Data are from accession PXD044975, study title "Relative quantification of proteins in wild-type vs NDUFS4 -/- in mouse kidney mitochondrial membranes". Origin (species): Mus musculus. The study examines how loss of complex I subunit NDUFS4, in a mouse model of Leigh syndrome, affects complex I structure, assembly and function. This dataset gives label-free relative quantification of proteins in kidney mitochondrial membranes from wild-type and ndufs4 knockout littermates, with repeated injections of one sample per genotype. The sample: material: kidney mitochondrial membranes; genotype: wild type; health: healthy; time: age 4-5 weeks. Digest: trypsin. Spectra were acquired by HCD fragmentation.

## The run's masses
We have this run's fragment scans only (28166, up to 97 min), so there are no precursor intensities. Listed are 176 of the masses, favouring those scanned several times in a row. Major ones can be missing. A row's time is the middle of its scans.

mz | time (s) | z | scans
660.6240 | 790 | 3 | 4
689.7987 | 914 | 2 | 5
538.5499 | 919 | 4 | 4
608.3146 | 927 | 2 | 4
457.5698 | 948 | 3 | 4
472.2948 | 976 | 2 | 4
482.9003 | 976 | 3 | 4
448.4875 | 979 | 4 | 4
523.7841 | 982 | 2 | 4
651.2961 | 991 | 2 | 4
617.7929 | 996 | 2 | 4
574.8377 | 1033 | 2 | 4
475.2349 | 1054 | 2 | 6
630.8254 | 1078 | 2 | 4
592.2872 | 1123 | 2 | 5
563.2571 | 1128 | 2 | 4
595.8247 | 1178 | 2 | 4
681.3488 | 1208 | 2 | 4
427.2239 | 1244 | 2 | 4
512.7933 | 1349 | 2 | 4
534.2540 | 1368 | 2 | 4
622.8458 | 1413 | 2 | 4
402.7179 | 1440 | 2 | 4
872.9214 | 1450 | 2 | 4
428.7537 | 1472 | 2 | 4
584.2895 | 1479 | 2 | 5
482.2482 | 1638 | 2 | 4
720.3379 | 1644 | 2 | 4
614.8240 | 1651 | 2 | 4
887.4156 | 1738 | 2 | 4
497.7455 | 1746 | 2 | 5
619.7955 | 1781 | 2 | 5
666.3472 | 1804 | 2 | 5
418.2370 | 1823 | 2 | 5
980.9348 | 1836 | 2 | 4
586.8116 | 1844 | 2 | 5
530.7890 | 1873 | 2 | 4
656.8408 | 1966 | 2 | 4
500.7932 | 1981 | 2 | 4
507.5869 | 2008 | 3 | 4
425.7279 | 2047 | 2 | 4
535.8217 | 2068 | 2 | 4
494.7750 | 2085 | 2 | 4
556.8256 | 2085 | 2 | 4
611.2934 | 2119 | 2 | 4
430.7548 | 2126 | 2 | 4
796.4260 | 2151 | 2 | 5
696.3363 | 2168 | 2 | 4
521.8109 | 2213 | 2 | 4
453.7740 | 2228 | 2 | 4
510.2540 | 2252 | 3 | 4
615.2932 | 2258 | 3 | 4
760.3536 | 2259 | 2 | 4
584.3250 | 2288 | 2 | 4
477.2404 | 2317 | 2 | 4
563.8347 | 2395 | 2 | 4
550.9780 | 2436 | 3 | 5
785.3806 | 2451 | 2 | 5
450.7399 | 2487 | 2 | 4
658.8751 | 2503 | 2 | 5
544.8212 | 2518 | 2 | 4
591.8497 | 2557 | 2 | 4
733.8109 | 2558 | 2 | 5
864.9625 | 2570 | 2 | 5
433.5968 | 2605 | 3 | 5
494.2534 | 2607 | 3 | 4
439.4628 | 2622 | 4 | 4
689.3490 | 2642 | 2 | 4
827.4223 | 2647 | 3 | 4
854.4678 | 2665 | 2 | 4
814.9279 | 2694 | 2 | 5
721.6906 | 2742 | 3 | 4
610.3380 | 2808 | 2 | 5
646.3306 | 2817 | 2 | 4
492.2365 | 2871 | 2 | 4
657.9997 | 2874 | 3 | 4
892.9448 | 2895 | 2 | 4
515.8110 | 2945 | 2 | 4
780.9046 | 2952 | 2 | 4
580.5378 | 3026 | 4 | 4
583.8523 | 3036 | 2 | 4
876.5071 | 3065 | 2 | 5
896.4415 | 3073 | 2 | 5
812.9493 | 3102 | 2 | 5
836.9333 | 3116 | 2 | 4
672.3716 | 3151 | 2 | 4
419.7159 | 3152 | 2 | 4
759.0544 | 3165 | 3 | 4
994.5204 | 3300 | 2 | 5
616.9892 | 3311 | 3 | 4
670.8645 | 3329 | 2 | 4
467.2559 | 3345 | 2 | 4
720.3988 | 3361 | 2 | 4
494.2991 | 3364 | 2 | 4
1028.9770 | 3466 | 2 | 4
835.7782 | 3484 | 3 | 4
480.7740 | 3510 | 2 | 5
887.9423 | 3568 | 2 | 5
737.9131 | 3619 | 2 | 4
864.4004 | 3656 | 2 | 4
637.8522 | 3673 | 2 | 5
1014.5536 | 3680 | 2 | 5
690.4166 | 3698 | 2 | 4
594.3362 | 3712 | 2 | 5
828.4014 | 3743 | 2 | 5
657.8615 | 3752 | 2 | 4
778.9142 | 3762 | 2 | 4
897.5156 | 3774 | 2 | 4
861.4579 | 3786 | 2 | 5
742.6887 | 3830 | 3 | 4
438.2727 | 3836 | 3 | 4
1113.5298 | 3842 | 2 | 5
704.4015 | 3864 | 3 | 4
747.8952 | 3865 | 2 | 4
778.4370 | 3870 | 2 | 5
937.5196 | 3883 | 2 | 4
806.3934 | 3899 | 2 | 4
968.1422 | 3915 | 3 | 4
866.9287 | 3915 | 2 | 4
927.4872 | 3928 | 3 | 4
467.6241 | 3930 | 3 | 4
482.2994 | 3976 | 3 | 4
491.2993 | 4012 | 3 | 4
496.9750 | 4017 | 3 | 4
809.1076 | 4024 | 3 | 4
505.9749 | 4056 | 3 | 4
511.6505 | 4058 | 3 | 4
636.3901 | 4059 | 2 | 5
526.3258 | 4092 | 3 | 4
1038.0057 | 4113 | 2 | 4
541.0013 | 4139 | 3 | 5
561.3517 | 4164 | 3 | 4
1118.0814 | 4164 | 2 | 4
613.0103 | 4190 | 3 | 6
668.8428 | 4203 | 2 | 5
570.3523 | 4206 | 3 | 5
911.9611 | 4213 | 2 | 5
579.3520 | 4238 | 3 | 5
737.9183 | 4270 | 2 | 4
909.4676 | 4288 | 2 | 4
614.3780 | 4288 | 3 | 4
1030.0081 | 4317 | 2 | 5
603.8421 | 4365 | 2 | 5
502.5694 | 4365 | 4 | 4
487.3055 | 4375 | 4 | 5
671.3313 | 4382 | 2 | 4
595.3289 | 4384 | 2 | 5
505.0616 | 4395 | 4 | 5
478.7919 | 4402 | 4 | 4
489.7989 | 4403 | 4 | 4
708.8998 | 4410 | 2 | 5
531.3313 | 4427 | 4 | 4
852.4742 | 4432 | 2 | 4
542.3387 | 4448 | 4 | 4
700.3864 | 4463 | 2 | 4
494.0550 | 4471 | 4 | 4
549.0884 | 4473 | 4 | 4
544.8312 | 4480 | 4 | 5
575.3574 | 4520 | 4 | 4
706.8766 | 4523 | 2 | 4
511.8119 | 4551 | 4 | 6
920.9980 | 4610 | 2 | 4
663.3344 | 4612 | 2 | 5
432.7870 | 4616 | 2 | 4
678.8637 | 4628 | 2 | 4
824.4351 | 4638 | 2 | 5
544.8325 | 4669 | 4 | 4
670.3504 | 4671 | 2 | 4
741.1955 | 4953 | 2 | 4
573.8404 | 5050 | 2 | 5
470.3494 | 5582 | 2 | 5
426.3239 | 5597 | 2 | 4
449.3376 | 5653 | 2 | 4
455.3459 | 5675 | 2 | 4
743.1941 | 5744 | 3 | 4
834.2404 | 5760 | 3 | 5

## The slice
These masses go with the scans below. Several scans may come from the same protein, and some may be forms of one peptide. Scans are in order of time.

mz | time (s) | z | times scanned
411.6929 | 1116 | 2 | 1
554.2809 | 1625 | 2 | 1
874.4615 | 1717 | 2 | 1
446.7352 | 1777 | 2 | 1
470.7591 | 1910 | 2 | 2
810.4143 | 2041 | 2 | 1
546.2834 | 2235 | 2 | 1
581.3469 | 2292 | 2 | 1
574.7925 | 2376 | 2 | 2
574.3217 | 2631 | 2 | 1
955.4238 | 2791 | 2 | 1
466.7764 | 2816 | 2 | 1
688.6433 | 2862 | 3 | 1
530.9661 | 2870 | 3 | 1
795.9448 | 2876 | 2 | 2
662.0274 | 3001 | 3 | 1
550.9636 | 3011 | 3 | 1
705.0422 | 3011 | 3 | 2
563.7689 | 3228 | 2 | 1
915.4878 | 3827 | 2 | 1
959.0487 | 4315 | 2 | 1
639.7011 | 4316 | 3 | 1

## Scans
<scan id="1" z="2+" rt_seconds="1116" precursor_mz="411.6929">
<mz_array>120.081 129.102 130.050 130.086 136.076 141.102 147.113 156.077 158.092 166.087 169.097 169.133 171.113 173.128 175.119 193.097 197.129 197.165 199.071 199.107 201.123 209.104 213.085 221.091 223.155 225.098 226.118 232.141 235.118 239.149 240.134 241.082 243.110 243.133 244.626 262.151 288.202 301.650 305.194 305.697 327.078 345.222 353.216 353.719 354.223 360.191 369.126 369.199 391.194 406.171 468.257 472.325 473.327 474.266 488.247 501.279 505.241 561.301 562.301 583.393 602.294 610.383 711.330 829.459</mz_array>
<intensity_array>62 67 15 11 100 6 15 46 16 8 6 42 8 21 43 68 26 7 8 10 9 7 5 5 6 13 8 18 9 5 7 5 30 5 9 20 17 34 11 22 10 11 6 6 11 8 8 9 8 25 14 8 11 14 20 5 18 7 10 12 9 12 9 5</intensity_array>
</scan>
Best match: GYPVYSH
Conf.: firm
Next best: -
Peak annotations:
immonium Y 136.076
y1 156.077
a2 193.097
b2 221.091
y2-H2O 225.098
y2 243.110
y5++ 301.650
int YPV 360.191
y3 406.171
y4 505.241
y5 602.294

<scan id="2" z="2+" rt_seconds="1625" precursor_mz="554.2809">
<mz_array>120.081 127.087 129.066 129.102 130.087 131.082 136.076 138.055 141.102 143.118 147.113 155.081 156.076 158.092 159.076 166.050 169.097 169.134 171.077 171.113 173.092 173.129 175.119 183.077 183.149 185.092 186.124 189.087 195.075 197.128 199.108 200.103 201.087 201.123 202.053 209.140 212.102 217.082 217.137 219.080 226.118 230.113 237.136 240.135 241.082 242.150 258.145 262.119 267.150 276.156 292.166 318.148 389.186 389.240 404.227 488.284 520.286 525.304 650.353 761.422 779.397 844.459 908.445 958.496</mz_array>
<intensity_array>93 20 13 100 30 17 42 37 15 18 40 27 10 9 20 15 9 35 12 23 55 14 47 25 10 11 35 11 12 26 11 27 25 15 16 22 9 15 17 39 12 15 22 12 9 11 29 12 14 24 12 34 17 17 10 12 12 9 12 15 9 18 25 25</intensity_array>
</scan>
Best match: AQM(ox)LQMLEK
Conf.: firm
Next best: -
Peak annotations:
y1-H2O 129.102
y1-NH3 130.087
y1 147.113
b2-NH3 183.077
b2 200.103
y2-H2O 258.145
y2 276.156
y3 389.240
y4 520.286
y6 761.422
y7-CH4SO 844.459

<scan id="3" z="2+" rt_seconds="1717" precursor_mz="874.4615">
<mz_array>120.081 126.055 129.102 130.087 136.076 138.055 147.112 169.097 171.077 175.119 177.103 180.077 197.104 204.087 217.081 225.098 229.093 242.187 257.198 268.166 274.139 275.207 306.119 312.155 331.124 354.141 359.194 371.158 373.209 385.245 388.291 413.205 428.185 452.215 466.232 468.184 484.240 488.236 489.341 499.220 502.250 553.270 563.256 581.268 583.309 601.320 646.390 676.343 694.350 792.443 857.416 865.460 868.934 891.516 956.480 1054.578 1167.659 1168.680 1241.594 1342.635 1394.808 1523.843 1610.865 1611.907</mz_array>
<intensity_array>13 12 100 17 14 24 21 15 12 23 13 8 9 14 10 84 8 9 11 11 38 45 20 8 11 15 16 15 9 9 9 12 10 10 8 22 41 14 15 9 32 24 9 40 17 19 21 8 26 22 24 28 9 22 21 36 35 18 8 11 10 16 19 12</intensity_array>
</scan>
Best match: HSENILYVSSETIKK
Conf.: firm
Next best: -
Peak annotations:
y1-H2O 129.102
y1-NH3 130.087
immonium Y 136.076
y1 147.112
a2 197.104
int SE 217.081
b2 225.098
int IK 242.187
y2-H2O 257.198
int VSS 274.139
y2 275.207
int SEN 331.124
b3 354.141
y3 388.291
b4 468.184
y4 489.341
a5 553.270
b5-H2O 563.256
b5 581.268
b6-H2O 676.343
b6 694.350
y7 792.443
b7 857.416
parent-H2O++ 865.460
y8 891.516
b8 956.480
y9 1054.578
y10 1167.659
b11-H2O 1241.594
b12-H2O 1342.635
y12 1394.808
y13 1523.843
y14 1610.865

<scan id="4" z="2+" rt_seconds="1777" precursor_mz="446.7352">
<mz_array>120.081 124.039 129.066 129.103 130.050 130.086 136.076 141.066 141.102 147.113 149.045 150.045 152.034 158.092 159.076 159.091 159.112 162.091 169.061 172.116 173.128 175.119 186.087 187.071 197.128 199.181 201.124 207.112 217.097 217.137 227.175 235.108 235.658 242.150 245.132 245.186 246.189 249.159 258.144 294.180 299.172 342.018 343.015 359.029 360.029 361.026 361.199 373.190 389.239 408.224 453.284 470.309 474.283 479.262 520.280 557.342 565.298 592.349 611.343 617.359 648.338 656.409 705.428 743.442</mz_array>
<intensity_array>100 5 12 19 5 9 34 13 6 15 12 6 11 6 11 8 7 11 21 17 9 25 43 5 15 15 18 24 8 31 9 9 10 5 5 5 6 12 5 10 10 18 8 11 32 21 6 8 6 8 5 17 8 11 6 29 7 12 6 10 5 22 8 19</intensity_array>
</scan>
Best match: MLQMLEK
Conf.: speculative
Next best: -
Peak annotations:
y1-H2O 129.103
y1-NH3 130.086
y1 147.113
a2 217.137
b2 245.132
y2-H2O 258.144
b3 373.190
y3 389.239
y4 520.280
y5 648.338

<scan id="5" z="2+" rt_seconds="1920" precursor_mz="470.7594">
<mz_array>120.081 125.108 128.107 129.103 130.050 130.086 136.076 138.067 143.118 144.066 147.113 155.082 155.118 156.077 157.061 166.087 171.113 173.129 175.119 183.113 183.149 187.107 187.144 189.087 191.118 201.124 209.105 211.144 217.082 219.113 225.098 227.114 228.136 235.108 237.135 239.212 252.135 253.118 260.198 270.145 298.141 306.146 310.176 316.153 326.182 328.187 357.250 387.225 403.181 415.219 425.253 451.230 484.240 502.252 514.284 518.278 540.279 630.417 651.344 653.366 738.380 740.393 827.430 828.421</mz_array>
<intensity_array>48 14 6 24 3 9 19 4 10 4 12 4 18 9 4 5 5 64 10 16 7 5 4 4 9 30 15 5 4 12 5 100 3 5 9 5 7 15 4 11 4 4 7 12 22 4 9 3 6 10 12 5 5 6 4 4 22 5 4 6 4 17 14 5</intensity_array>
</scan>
Best match: LSSLDVVHA
Conf.: firm
Next best: -
Peak annotations:
a2 173.129
b2-H2O 183.113
b2 201.124
y2-H2O 209.105
y2 227.114
int VH 237.135
b3-H2O 270.145
int SLD-H2O 298.141
int SLD 316.153
y3 326.182
int LDV 328.187
int SSLD 403.181
int SLDV 415.219
y4 425.253
int DVVH 451.230
y5 540.279
y6 653.366
y7 740.393
y8 827.430

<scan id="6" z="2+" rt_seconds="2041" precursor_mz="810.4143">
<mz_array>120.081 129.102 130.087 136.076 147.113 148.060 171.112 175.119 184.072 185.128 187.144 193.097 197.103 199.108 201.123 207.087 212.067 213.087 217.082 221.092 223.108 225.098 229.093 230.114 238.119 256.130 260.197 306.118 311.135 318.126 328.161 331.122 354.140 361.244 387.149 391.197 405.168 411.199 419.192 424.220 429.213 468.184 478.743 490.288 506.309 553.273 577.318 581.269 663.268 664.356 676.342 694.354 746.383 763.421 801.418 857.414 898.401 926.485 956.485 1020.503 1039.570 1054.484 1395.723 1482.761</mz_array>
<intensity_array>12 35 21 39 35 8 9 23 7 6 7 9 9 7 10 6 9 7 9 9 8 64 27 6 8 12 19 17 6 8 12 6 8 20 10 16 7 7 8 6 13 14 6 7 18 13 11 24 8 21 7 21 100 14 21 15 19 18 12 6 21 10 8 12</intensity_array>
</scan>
Compared with scan 3, this peptide measures about 128.09 Da lighter. The peaks in common include that scan's b2, b3, b4, b5, b6, b7, b8 and y1. Shifted by that mass: scan 3's y3 to 260.197 (y2 here), y4 to 361.244 (y3 here), y7 to 664.356 (y6 here), y8 to 763.421 (y7 here), y9 to 926.485 (y8 here).
Best match: HSENILYVSSETIK
Conf.: firm
Next best: -
Peak annotations:
y1-H2O 129.102
y1-NH3 130.087
immonium Y 136.076
y1 147.113
a2 197.103
b2-H2O 207.087
int SE 217.082
b2 225.098
y2 260.197
int SEN 331.122
b3 354.140
y3 361.244
b7++ 429.213
b4 468.184
b8++ 478.743
y4 490.288
a5 553.273
y5 577.318
b5 581.269
y6 664.356
b6-H2O 676.342
b6 694.354
y7-NH3 746.383
y7 763.421
parent-H2O++ 801.418
b7 857.414
y8 926.485
b8 956.485
y9 1039.570
y12 1395.723
y13 1482.761

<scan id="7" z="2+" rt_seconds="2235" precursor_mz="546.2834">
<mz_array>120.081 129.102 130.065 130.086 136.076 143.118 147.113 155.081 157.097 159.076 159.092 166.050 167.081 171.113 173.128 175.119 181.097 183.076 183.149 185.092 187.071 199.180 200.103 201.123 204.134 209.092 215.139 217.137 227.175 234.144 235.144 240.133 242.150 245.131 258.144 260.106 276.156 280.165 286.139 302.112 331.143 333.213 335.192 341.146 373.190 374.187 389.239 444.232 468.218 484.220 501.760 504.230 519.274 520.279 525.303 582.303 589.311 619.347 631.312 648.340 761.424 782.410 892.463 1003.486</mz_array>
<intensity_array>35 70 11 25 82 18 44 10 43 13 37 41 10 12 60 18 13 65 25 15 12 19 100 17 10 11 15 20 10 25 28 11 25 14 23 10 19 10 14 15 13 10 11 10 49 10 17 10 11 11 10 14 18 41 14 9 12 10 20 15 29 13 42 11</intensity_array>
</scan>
Compared with scan 2, the neutral mass is about 15.99 Da lighter. Recurring here: scan 2's b2, y1, y2, y3, y4 and y6.
Best match: AQMLQMLEK
Conf.: firm
Next best: -
Peak annotations:
y1-H2O 129.102
y1-NH3 130.086
y1 147.113
b2-NH3 183.076
b2 200.103
y2-H2O 258.144
y2 276.156
b3 331.143
int QML 373.190
y3 389.239
b4 444.232
y8-H2O++ 501.760
int MLQM 504.230
y4 520.279
y5-NH3 631.312
y5 648.340
y6 761.424
y7 892.463
y8-NH3 1003.486

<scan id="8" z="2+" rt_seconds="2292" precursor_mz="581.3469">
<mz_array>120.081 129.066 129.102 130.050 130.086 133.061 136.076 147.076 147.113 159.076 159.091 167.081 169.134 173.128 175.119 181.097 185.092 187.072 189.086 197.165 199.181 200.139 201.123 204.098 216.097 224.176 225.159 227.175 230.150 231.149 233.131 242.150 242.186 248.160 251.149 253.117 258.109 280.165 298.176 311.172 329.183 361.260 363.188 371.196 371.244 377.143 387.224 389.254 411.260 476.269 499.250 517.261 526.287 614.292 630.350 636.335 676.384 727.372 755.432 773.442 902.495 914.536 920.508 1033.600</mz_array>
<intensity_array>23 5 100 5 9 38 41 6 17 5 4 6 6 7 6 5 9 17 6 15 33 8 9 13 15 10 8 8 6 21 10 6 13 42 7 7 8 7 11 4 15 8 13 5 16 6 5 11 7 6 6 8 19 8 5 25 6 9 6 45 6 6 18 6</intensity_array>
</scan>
Best match: KLFPSLLDTK
Conf.: firm
Next best: -
Peak annotations:
immonium F 120.081
y1-H2O 129.102
y1-NH3 130.086
y1 147.113
b2-H2O 224.176
b2-NH3 225.159
y2-H2O 230.150
b2 242.186
y2 248.160
int PSL-H2O 280.165
int PSL 298.176
a3 361.260
y3 363.188
b3-H2O 371.244
y7++ 387.224
b3 389.254
int PSLL 411.260
y4 476.269
int PSLLD 526.287
y6 676.384
y7-H2O 755.432
y7 773.442
y8-H2O 902.495
b8 914.536
y8 920.508
y9 1033.600

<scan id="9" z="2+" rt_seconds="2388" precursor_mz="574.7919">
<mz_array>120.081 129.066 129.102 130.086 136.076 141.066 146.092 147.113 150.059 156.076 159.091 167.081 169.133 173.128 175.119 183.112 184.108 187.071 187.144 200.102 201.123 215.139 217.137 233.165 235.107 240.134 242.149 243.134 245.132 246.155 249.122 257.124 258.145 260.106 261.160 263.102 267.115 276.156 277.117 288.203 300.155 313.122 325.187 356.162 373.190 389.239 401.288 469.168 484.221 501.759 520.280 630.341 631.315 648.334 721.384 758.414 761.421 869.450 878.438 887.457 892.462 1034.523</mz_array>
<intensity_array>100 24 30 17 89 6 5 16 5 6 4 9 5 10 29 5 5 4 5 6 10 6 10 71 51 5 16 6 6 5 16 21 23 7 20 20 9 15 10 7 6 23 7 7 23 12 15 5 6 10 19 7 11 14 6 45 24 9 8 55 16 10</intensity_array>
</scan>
Compared with scan 7, this peptide measures about 57.02 Da heavier. Recurring here: that scan's y1, y2, y3, y4, y5, y6 and y7. Shifted by that mass: scan 7's b2 to 257.124 (b3 here).
Best match: GAQMLQMLEK
Conf.: firm
Next best: -
Peak annotations:
b2 129.066
y1-H2O 129.102
y1-NH3 130.086
y1 147.113
b3 257.124
y2-H2O 258.145
y2 276.156
int QML 373.190
y3 389.239
b5-NH3 484.221
y8-H2O++ 501.759
y4 520.280
y5-NH3 631.315
y5 648.334
y6 761.421
y7 892.462

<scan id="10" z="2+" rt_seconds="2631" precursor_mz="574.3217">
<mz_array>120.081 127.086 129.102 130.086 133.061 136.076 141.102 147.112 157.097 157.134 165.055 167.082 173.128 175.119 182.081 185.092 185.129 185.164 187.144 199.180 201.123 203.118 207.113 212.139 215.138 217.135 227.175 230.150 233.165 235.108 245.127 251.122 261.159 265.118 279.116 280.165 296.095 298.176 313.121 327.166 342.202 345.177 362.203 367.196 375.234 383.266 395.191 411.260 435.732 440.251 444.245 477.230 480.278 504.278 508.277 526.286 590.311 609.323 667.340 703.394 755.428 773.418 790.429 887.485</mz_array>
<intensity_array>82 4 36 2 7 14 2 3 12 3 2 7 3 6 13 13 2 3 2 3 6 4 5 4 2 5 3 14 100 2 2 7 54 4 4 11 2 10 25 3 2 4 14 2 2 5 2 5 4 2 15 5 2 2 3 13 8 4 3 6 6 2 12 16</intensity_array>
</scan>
Best match: LFPSLLDTKN
Conf.: firm
Next best: -
Peak annotations:
immonium F 120.081
y1 133.061
int PS-CO 157.097
int PS-H2O 167.082
int SL-CO 173.128
int PS 185.092
int LL-CO 199.180
int SL 201.123
int TK-H2O 212.139
int FP-CO 217.135
int LL 227.175
int TK 230.150
a2 233.165
int FP 245.127
b2 261.159
int PSL-H2O 280.165
int PSL 298.176
int LLD 342.202
y3-NH3 345.177
y3 362.203
int PSLL 411.260
y8-NH3++ 435.732
y8++ 444.245
y4 477.230
int PSLLD 526.286
y5 590.311
y6 703.394
y7 790.429
b8 887.485

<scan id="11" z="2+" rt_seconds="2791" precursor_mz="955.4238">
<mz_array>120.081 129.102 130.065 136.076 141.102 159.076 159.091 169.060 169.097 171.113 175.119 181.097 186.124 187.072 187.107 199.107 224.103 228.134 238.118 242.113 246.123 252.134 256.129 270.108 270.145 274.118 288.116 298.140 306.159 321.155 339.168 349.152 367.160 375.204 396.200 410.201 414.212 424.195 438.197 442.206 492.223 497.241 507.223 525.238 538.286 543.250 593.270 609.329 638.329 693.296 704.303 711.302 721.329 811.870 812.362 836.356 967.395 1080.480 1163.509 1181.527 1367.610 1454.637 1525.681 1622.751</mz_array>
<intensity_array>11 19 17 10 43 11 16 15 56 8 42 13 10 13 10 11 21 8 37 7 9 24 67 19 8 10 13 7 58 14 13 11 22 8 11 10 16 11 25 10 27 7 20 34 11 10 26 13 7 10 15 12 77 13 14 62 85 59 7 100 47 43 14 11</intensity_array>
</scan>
Best match: EGTPASWTLMDQTGEMR
Conf.: firm
Next best: -
Peak annotations:
int PA-CO 141.102
a2 159.076
immonium W 159.091
b2-H2O 169.060
int PA 169.097
int TP-CO 171.113
y1 175.119
int TP-H2O 181.097
b2 187.072
int TP 199.107
int GTP-H2O 238.118
int SW-CO 246.123
int TPA-H2O 252.134
int GTP 256.129
b3-H2O 270.108
int TPA 270.145
int SW 274.118
b3 288.116
y2 306.159
b4-H2O 367.160
b5-H2O 438.197
int PASW 442.206
y4 492.223
y5 593.270
y6-NH3 704.303
b7-H2O 711.302
y6 721.329
y14++ 811.870
b8-H2O 812.362
y7 836.356
y8 967.395
y9 1080.480
y10-H2O 1163.509
y10 1181.527
y11 1367.610
y12 1454.637
y13 1525.681

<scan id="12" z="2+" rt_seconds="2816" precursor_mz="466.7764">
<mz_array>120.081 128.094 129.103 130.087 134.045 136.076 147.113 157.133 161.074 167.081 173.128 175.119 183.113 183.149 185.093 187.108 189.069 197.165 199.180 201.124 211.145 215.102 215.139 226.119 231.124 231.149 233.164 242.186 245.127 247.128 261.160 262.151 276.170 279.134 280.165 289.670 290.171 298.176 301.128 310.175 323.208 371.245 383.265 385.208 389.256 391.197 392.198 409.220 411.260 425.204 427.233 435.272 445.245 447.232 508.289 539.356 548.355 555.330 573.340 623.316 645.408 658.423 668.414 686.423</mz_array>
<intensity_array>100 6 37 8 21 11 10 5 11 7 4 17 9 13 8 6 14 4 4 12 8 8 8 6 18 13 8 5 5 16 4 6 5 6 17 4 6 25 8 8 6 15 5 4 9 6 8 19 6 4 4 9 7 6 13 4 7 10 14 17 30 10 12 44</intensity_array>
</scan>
Against scan 8, this peptide measures about 229.14 Da lighter. Recurring here: scan 8's b2 and b3. Shifted by that mass: that scan's y3 to 134.045 (y1 here), y4 to 247.128 (y2 here).
Best match: KLFPSLLD
Conf.: firm
Next best: -
Peak annotations:
immonium F 120.081
y1 134.045
b2 242.186
y2 247.128
int PSL-H2O 280.165
int PSL 298.176
b3-H2O 371.245
b3 389.256
int PSLL 411.260
int LFPS 445.245
b5-H2O 555.330
b5 573.340
b6-H2O 668.414
b6 686.423

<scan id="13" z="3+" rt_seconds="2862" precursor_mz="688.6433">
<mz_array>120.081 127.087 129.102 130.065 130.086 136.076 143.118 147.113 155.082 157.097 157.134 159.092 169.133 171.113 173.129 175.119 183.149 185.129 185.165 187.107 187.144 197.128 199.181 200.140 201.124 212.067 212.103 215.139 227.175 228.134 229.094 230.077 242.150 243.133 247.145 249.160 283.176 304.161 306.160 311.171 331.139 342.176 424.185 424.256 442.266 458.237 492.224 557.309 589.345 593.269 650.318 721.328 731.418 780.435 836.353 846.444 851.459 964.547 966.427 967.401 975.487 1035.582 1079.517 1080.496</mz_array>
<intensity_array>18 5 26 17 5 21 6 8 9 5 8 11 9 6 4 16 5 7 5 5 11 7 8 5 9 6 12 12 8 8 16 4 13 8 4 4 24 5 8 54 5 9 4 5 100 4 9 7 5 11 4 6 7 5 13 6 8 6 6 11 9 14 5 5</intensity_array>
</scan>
Relative to scan 11, the neutral mass is about 154.08 Da heavier. The peaks in common include scan 11's y1, y2, y4, y5, y6, y7, y8 and y9.
Best match: GPEGTPASWTLMDQTGEMR
Conf.: firm
Next best: -
Peak annotations:
a2 127.087
b2 155.082
immonium W 159.092
y1 175.119
y2 306.160
b5-H2O 424.185
y4 492.224
y5 593.269
y6 721.328
y7 836.353
b10-H2O 966.427
y8 967.401
b11-H2O 1079.517
y9 1080.496

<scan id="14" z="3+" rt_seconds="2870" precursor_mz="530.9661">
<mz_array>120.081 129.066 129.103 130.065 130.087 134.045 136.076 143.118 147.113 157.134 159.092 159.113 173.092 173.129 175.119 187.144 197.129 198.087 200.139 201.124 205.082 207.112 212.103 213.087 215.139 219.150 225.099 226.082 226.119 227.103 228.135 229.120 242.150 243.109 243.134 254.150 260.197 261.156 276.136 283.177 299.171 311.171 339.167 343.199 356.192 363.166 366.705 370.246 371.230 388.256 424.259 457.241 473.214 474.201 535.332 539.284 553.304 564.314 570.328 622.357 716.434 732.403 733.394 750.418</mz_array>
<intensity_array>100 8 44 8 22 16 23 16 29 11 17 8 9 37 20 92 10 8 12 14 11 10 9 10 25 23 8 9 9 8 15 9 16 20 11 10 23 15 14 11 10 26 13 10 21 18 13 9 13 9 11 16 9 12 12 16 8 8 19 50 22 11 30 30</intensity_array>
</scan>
Best match: TIQNLASIQSFQIK
Conf.: firm
Next best: -
Peak annotations:
immonium F 120.081
y1-H2O 129.103
y1-NH3 130.087
y1 147.113
int SI-CO 173.129
a2 187.144
b2-H2O 197.129
int NL-CO 200.139
int SI 201.124
b2 215.139
int NL 228.135
int IQ 242.150
int QN 243.109
y2 260.197
int FQ 276.136
int NLA 299.171
b3 343.199
int IQN 356.192
int QSF 363.166
y6-H2O++ 366.705
y3-H2O 370.246
y3-NH3 371.230
y3 388.256
b4 457.241
b5-NH3 553.304
b5 570.328
y5 622.357
y6-H2O 732.403
y6-NH3 733.394
y6 750.418

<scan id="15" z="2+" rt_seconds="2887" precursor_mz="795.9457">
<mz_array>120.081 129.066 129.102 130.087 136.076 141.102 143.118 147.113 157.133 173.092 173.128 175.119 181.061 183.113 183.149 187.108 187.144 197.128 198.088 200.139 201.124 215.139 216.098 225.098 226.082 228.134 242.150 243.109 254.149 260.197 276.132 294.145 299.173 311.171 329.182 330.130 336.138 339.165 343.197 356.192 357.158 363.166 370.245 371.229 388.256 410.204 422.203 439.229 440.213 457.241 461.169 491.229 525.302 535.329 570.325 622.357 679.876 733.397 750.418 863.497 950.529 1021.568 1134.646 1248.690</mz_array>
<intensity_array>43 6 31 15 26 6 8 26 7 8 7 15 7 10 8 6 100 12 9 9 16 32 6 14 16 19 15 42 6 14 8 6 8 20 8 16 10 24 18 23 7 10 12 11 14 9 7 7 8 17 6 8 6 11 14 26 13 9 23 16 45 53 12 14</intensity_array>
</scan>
The same neutral mass as scan 14, in a different charge state and at about the same time. Recurring here: that scan's b3, b4, b5, y1, y2, y3, y5 and y6.
Best match: TIQNLASIQSFQIK
Conf.: firm
Next best: -
Peak annotations:
immonium F 120.081
y1-H2O 129.102
y1-NH3 130.087
y1 147.113
int SI-CO 173.128
int SI-H2O 183.113
a2 187.144
b2-H2O 197.128
int QS-H2O 198.088
int NL-CO 200.139
int SI 201.124
b2 215.139
int QS 216.098
int NL 228.134
int IQ 242.150
int QN 243.109
y2 260.197
int FQ 276.132
int NLA 299.173
int SIQ-H2O 311.171
int SIQ 329.182
b3 343.197
int IQN 356.192
int QSF 363.166
y3-H2O 370.245
y3-NH3 371.229
y3 388.256
b4-H2O 439.229
b4-NH3 440.213
b4 457.241
int QSFQ 491.229
y4 535.329
b5 570.325
y5 622.357
y12-H2O++ 679.876
y6 750.418
y7 863.497
y8 950.529
y9 1021.568
y10 1134.646
y11 1248.690

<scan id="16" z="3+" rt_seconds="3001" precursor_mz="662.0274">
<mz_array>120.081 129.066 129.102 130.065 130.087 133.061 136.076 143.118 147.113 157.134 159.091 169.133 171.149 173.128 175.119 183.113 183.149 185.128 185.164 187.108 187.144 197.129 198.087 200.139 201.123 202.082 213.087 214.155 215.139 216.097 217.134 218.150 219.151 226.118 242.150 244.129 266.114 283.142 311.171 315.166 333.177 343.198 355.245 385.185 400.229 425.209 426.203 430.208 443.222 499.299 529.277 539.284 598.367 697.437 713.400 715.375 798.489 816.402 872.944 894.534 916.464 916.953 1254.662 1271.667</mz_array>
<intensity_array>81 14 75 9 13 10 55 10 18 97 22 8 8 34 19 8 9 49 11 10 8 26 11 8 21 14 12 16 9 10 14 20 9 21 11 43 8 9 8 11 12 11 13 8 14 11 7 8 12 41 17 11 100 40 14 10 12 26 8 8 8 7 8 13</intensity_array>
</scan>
Best match: ALVDKWPDFNTVVVRPQ
Conf.: firm
Next best: -
Peak annotations:
immonium F 120.081
y1-H2O 129.066
a2 157.134
immonium W 159.091
int TV-CO 173.128
int TV-H2O 183.113
b2 185.128
int NT-H2O 198.087
int TV 201.123
int PD 213.087
int NT 216.097
y2-H2O 226.118
y2 244.129
int NTV 315.166
int VDK 343.198
int VVR 355.245
y3 400.229
int DKW 430.208
y4 499.299
int VDKW 529.277
y5 598.367
y6 697.437
b6 713.400
y7 798.489
y11 1271.667

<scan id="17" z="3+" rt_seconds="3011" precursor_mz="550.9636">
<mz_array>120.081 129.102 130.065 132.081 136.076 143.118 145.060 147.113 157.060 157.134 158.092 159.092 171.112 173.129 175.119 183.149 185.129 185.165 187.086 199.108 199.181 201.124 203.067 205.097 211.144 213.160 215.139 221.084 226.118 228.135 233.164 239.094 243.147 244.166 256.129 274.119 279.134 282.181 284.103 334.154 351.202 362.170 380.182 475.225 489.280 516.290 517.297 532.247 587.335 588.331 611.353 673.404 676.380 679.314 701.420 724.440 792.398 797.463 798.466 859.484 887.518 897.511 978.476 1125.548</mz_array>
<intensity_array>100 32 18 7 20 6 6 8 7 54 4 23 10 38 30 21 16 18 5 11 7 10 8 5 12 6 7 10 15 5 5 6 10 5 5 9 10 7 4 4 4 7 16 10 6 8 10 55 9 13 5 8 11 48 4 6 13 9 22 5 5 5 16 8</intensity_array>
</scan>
Best match: ALVNKFWLFGGNER
Conf.: firm
Next best: -
Peak annotations:
immonium F 120.081
a2 157.134
y1-NH3 158.092
immonium W 159.092
y1 175.119
b2 185.129
int LV-CO 185.165
int FG 205.097
int LV 213.160
int NK 243.147
int FW 334.154
y4 475.225
int VNKF 489.280
y5 532.247
b6 673.404
y6 679.314
y7 792.398
b7 859.484
y8 978.476
y9 1125.548

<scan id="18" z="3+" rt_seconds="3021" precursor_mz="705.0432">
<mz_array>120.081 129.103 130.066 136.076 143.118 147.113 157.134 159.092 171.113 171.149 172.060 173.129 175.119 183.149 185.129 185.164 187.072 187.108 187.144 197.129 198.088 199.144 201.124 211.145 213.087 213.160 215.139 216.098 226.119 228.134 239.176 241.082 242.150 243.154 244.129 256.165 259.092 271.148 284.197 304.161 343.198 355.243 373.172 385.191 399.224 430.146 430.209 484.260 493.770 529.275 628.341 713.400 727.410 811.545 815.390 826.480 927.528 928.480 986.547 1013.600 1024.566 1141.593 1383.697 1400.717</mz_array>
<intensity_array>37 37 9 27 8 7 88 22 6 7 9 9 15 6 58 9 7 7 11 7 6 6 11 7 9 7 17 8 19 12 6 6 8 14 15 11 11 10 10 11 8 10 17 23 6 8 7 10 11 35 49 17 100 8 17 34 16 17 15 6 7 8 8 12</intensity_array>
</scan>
Relative to scan 16, this peptide measures about 129.05 Da heavier. Recurring here: scan 16's b2 and b6. Shifted by that mass: that scan's y2 to 373.172 (y3 here), y3 to 529.275 (y4 here), y4 to 628.341 (y5 here), y5 to 727.410 (y6 here), y6 to 826.480 (y7 here).
Best match: ALVDKWPDFNTVVVRPQE
Conf.: firm
Next best: -
Peak annotations:
immonium F 120.081
a2 157.134
immonium W 159.092
int VV-CO 171.149
int TV-CO 173.129
b2 185.129
int LV-CO 185.164
int NT-H2O 198.088
int VV 199.144
int TV 201.124
int PD 213.087
int LV 213.160
int NT 216.098
int PQ 226.119
int DK 244.129
y2-NH3 259.092
b3 284.197
int VDK 343.198
int VVR 355.243
y3 373.172
b4 399.224
int DKW 430.209
y4 529.275
y5 628.341
b6 713.400
y6 727.410
y7 826.480
y8 927.528
y12-NH3 1383.697
y12 1400.717

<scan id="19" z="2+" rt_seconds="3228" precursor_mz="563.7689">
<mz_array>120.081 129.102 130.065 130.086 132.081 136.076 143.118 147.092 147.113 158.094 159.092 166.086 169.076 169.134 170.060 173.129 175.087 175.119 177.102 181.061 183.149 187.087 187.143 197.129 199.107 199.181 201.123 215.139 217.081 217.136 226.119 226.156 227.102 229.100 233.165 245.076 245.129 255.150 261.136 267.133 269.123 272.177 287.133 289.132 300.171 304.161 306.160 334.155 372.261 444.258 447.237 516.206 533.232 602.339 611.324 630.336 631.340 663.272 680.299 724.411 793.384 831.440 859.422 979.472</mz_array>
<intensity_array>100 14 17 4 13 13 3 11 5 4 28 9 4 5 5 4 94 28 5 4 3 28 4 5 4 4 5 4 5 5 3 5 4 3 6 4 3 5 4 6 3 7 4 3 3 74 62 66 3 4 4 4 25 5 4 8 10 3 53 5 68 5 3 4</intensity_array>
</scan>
Best match: FWLFGGN(deam)ER
Conf.: firm
Next best: -
Peak annotations:
immonium F 120.081
y1-NH3 158.094
immonium W 159.092
y1 175.119
int N(deam)E-CO 217.081
int N(deam)E 245.076
int WL-CO 272.177
y2-NH3 287.133
int WL 300.171
y2 304.161
a2 306.160
b2 334.155
b3 447.237
y5-NH3 516.206
y5 533.232
y6-NH3 663.272
y6 680.299
y7 793.384
y8 979.472

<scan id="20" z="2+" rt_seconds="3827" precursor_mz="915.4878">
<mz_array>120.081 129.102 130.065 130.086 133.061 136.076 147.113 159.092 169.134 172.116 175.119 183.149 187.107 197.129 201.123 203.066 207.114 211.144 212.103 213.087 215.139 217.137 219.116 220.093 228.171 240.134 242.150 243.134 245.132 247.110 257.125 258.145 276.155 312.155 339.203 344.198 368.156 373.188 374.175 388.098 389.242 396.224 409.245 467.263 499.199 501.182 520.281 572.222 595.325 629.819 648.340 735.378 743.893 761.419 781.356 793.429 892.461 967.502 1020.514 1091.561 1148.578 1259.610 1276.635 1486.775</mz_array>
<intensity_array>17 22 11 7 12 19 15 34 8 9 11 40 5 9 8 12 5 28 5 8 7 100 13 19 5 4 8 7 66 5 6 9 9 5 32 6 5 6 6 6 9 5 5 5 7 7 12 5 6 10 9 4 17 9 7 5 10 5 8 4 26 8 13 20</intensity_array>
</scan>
Against scan 9, the neutral mass is about 681.39 Da heavier. Shared peaks include scan 9's y1, y2, y3, y4, y5, y6 and y7.
Best match: MIVPLQGAQMLQMLEK
Conf.: firm
Next best: -
Peak annotations:
y1-H2O 129.102
y1-NH3 130.086
y1 147.113
int VP-CO 169.134
int PL-CO 183.149
int VP 197.129
int PL 211.144
int LE-CO 215.139
a2 217.137
int LQ 242.150
int LE 243.134
b2 245.132
int QGA 257.125
y2-H2O 258.145
y2 276.155
int PLQ 339.203
b3 344.198
int QML 373.188
int MLE 374.175
y3 389.242
int PLQG 396.224
int PLQGA 467.263
y4 520.281
y11-H2O++ 629.819
y5 648.340
y13-NH3++ 735.378
y13++ 743.893
y6 761.419
y14++ 793.429
y7 892.461
y8 1020.514
y9 1091.561
y10 1148.578
y11-NH3 1259.610
y11 1276.635
y13 1486.775

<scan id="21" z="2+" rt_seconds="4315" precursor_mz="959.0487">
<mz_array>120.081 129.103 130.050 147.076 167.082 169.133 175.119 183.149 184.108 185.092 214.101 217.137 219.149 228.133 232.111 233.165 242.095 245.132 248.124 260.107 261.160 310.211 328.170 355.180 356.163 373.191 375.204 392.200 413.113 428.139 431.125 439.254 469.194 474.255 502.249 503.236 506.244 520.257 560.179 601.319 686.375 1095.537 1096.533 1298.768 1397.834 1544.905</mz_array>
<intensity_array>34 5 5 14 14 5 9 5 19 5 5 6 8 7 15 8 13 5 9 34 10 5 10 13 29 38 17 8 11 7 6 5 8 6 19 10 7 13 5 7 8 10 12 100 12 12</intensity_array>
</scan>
Best match: QMIFVPSSIALLTVLER
Conf.: good
Next best: -
Peak annotations:
immonium F 120.081
int PS-H2O 167.082
y1 175.119
int PS 185.092
int MI-CO 217.137
a2 232.111
int IF-CO 233.165
b2-H2O 242.095
int MI 245.132
b2 260.107
int IF 261.160
b3-H2O 355.180
b3-NH3 356.163
b3 373.191
int MIF 392.200
b4-H2O 502.249
b4-NH3 503.236
b4 520.257
b5-H2O 601.319
y12 1298.768
y13 1397.834
y14 1544.905

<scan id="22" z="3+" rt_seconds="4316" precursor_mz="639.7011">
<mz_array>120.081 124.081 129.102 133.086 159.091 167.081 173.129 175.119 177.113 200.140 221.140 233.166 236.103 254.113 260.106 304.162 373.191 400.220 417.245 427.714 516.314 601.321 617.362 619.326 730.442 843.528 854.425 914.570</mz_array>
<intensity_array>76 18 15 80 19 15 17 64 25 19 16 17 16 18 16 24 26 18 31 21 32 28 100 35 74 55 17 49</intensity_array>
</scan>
The same neutral mass as scan 21, at another charge and at about the same time. The peaks in common include scan 21's b2, b3 and y1.
Best match: QMIFVPSSIALLTVLER
Conf.: firm
Next best: -
Peak annotations:
immonium F 120.081
y1 175.119
b2 260.106
y2 304.162
b3 373.191
y3-NH3 400.220
y3 417.245
y4 516.314
b5-H2O 601.321
y5 617.362
b5 619.326
y6 730.442
y7 843.528
y8 914.570

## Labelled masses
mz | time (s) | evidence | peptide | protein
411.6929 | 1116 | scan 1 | GYPVYSH | Glyat
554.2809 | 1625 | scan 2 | AQM(ox)LQMLEK | Glyat
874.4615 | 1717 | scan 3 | HSENILYVSSETIKK | Glyat
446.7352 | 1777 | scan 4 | MLQMLEK (only a guess) | Glyat, if the peptide is right
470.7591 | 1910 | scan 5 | LSSLDVVHA | Glyat
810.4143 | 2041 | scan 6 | HSENILYVSSETIK | Glyat
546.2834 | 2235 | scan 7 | AQMLQMLEK | Glyat
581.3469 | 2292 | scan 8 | KLFPSLLDTK | Glyat
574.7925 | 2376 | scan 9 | GAQMLQMLEK | Glyat
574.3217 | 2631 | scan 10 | LFPSLLDTKN | Glyat
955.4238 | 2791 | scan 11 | EGTPASWTLMDQTGEMR | Glyat
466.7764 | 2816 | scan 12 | KLFPSLLD | Glyat
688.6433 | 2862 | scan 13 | GPEGTPASWTLMDQTGEMR | Glyat
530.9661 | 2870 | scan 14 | TIQNLASIQSFQIK | Glyat
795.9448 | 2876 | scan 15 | TIQNLASIQSFQIK | Glyat
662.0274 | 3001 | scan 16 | ALVDKWPDFNTVVVRPQ | Glyat
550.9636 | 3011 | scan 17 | ALVNKFWLFGGNER | Glyat
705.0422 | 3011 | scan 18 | ALVDKWPDFNTVVVRPQE | Glyat
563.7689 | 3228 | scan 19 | FWLFGGN(deam)ER | Glyat
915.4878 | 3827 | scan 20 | MIVPLQGAQMLQMLEK | Glyat
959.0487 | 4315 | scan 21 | QMIFVPSSIALLTVLER | Hsd17b11
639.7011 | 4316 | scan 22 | QMIFVPSSIALLTVLER | Hsd17b11

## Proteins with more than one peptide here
- Scans 1, 2, 3, 5, 6, 7, 8, 9, 10, 11, 12, 13, 14, 15, 16, 17, 18, 19 and 20: 17 peptides of Glycine N-acyltransferase (Glyat, Q91XE0). These scans cover residues 1-16, 45-62, 114-152, 170-192, 211-229 and 258-264 of its 296 residues. Scan 4 may belong here too.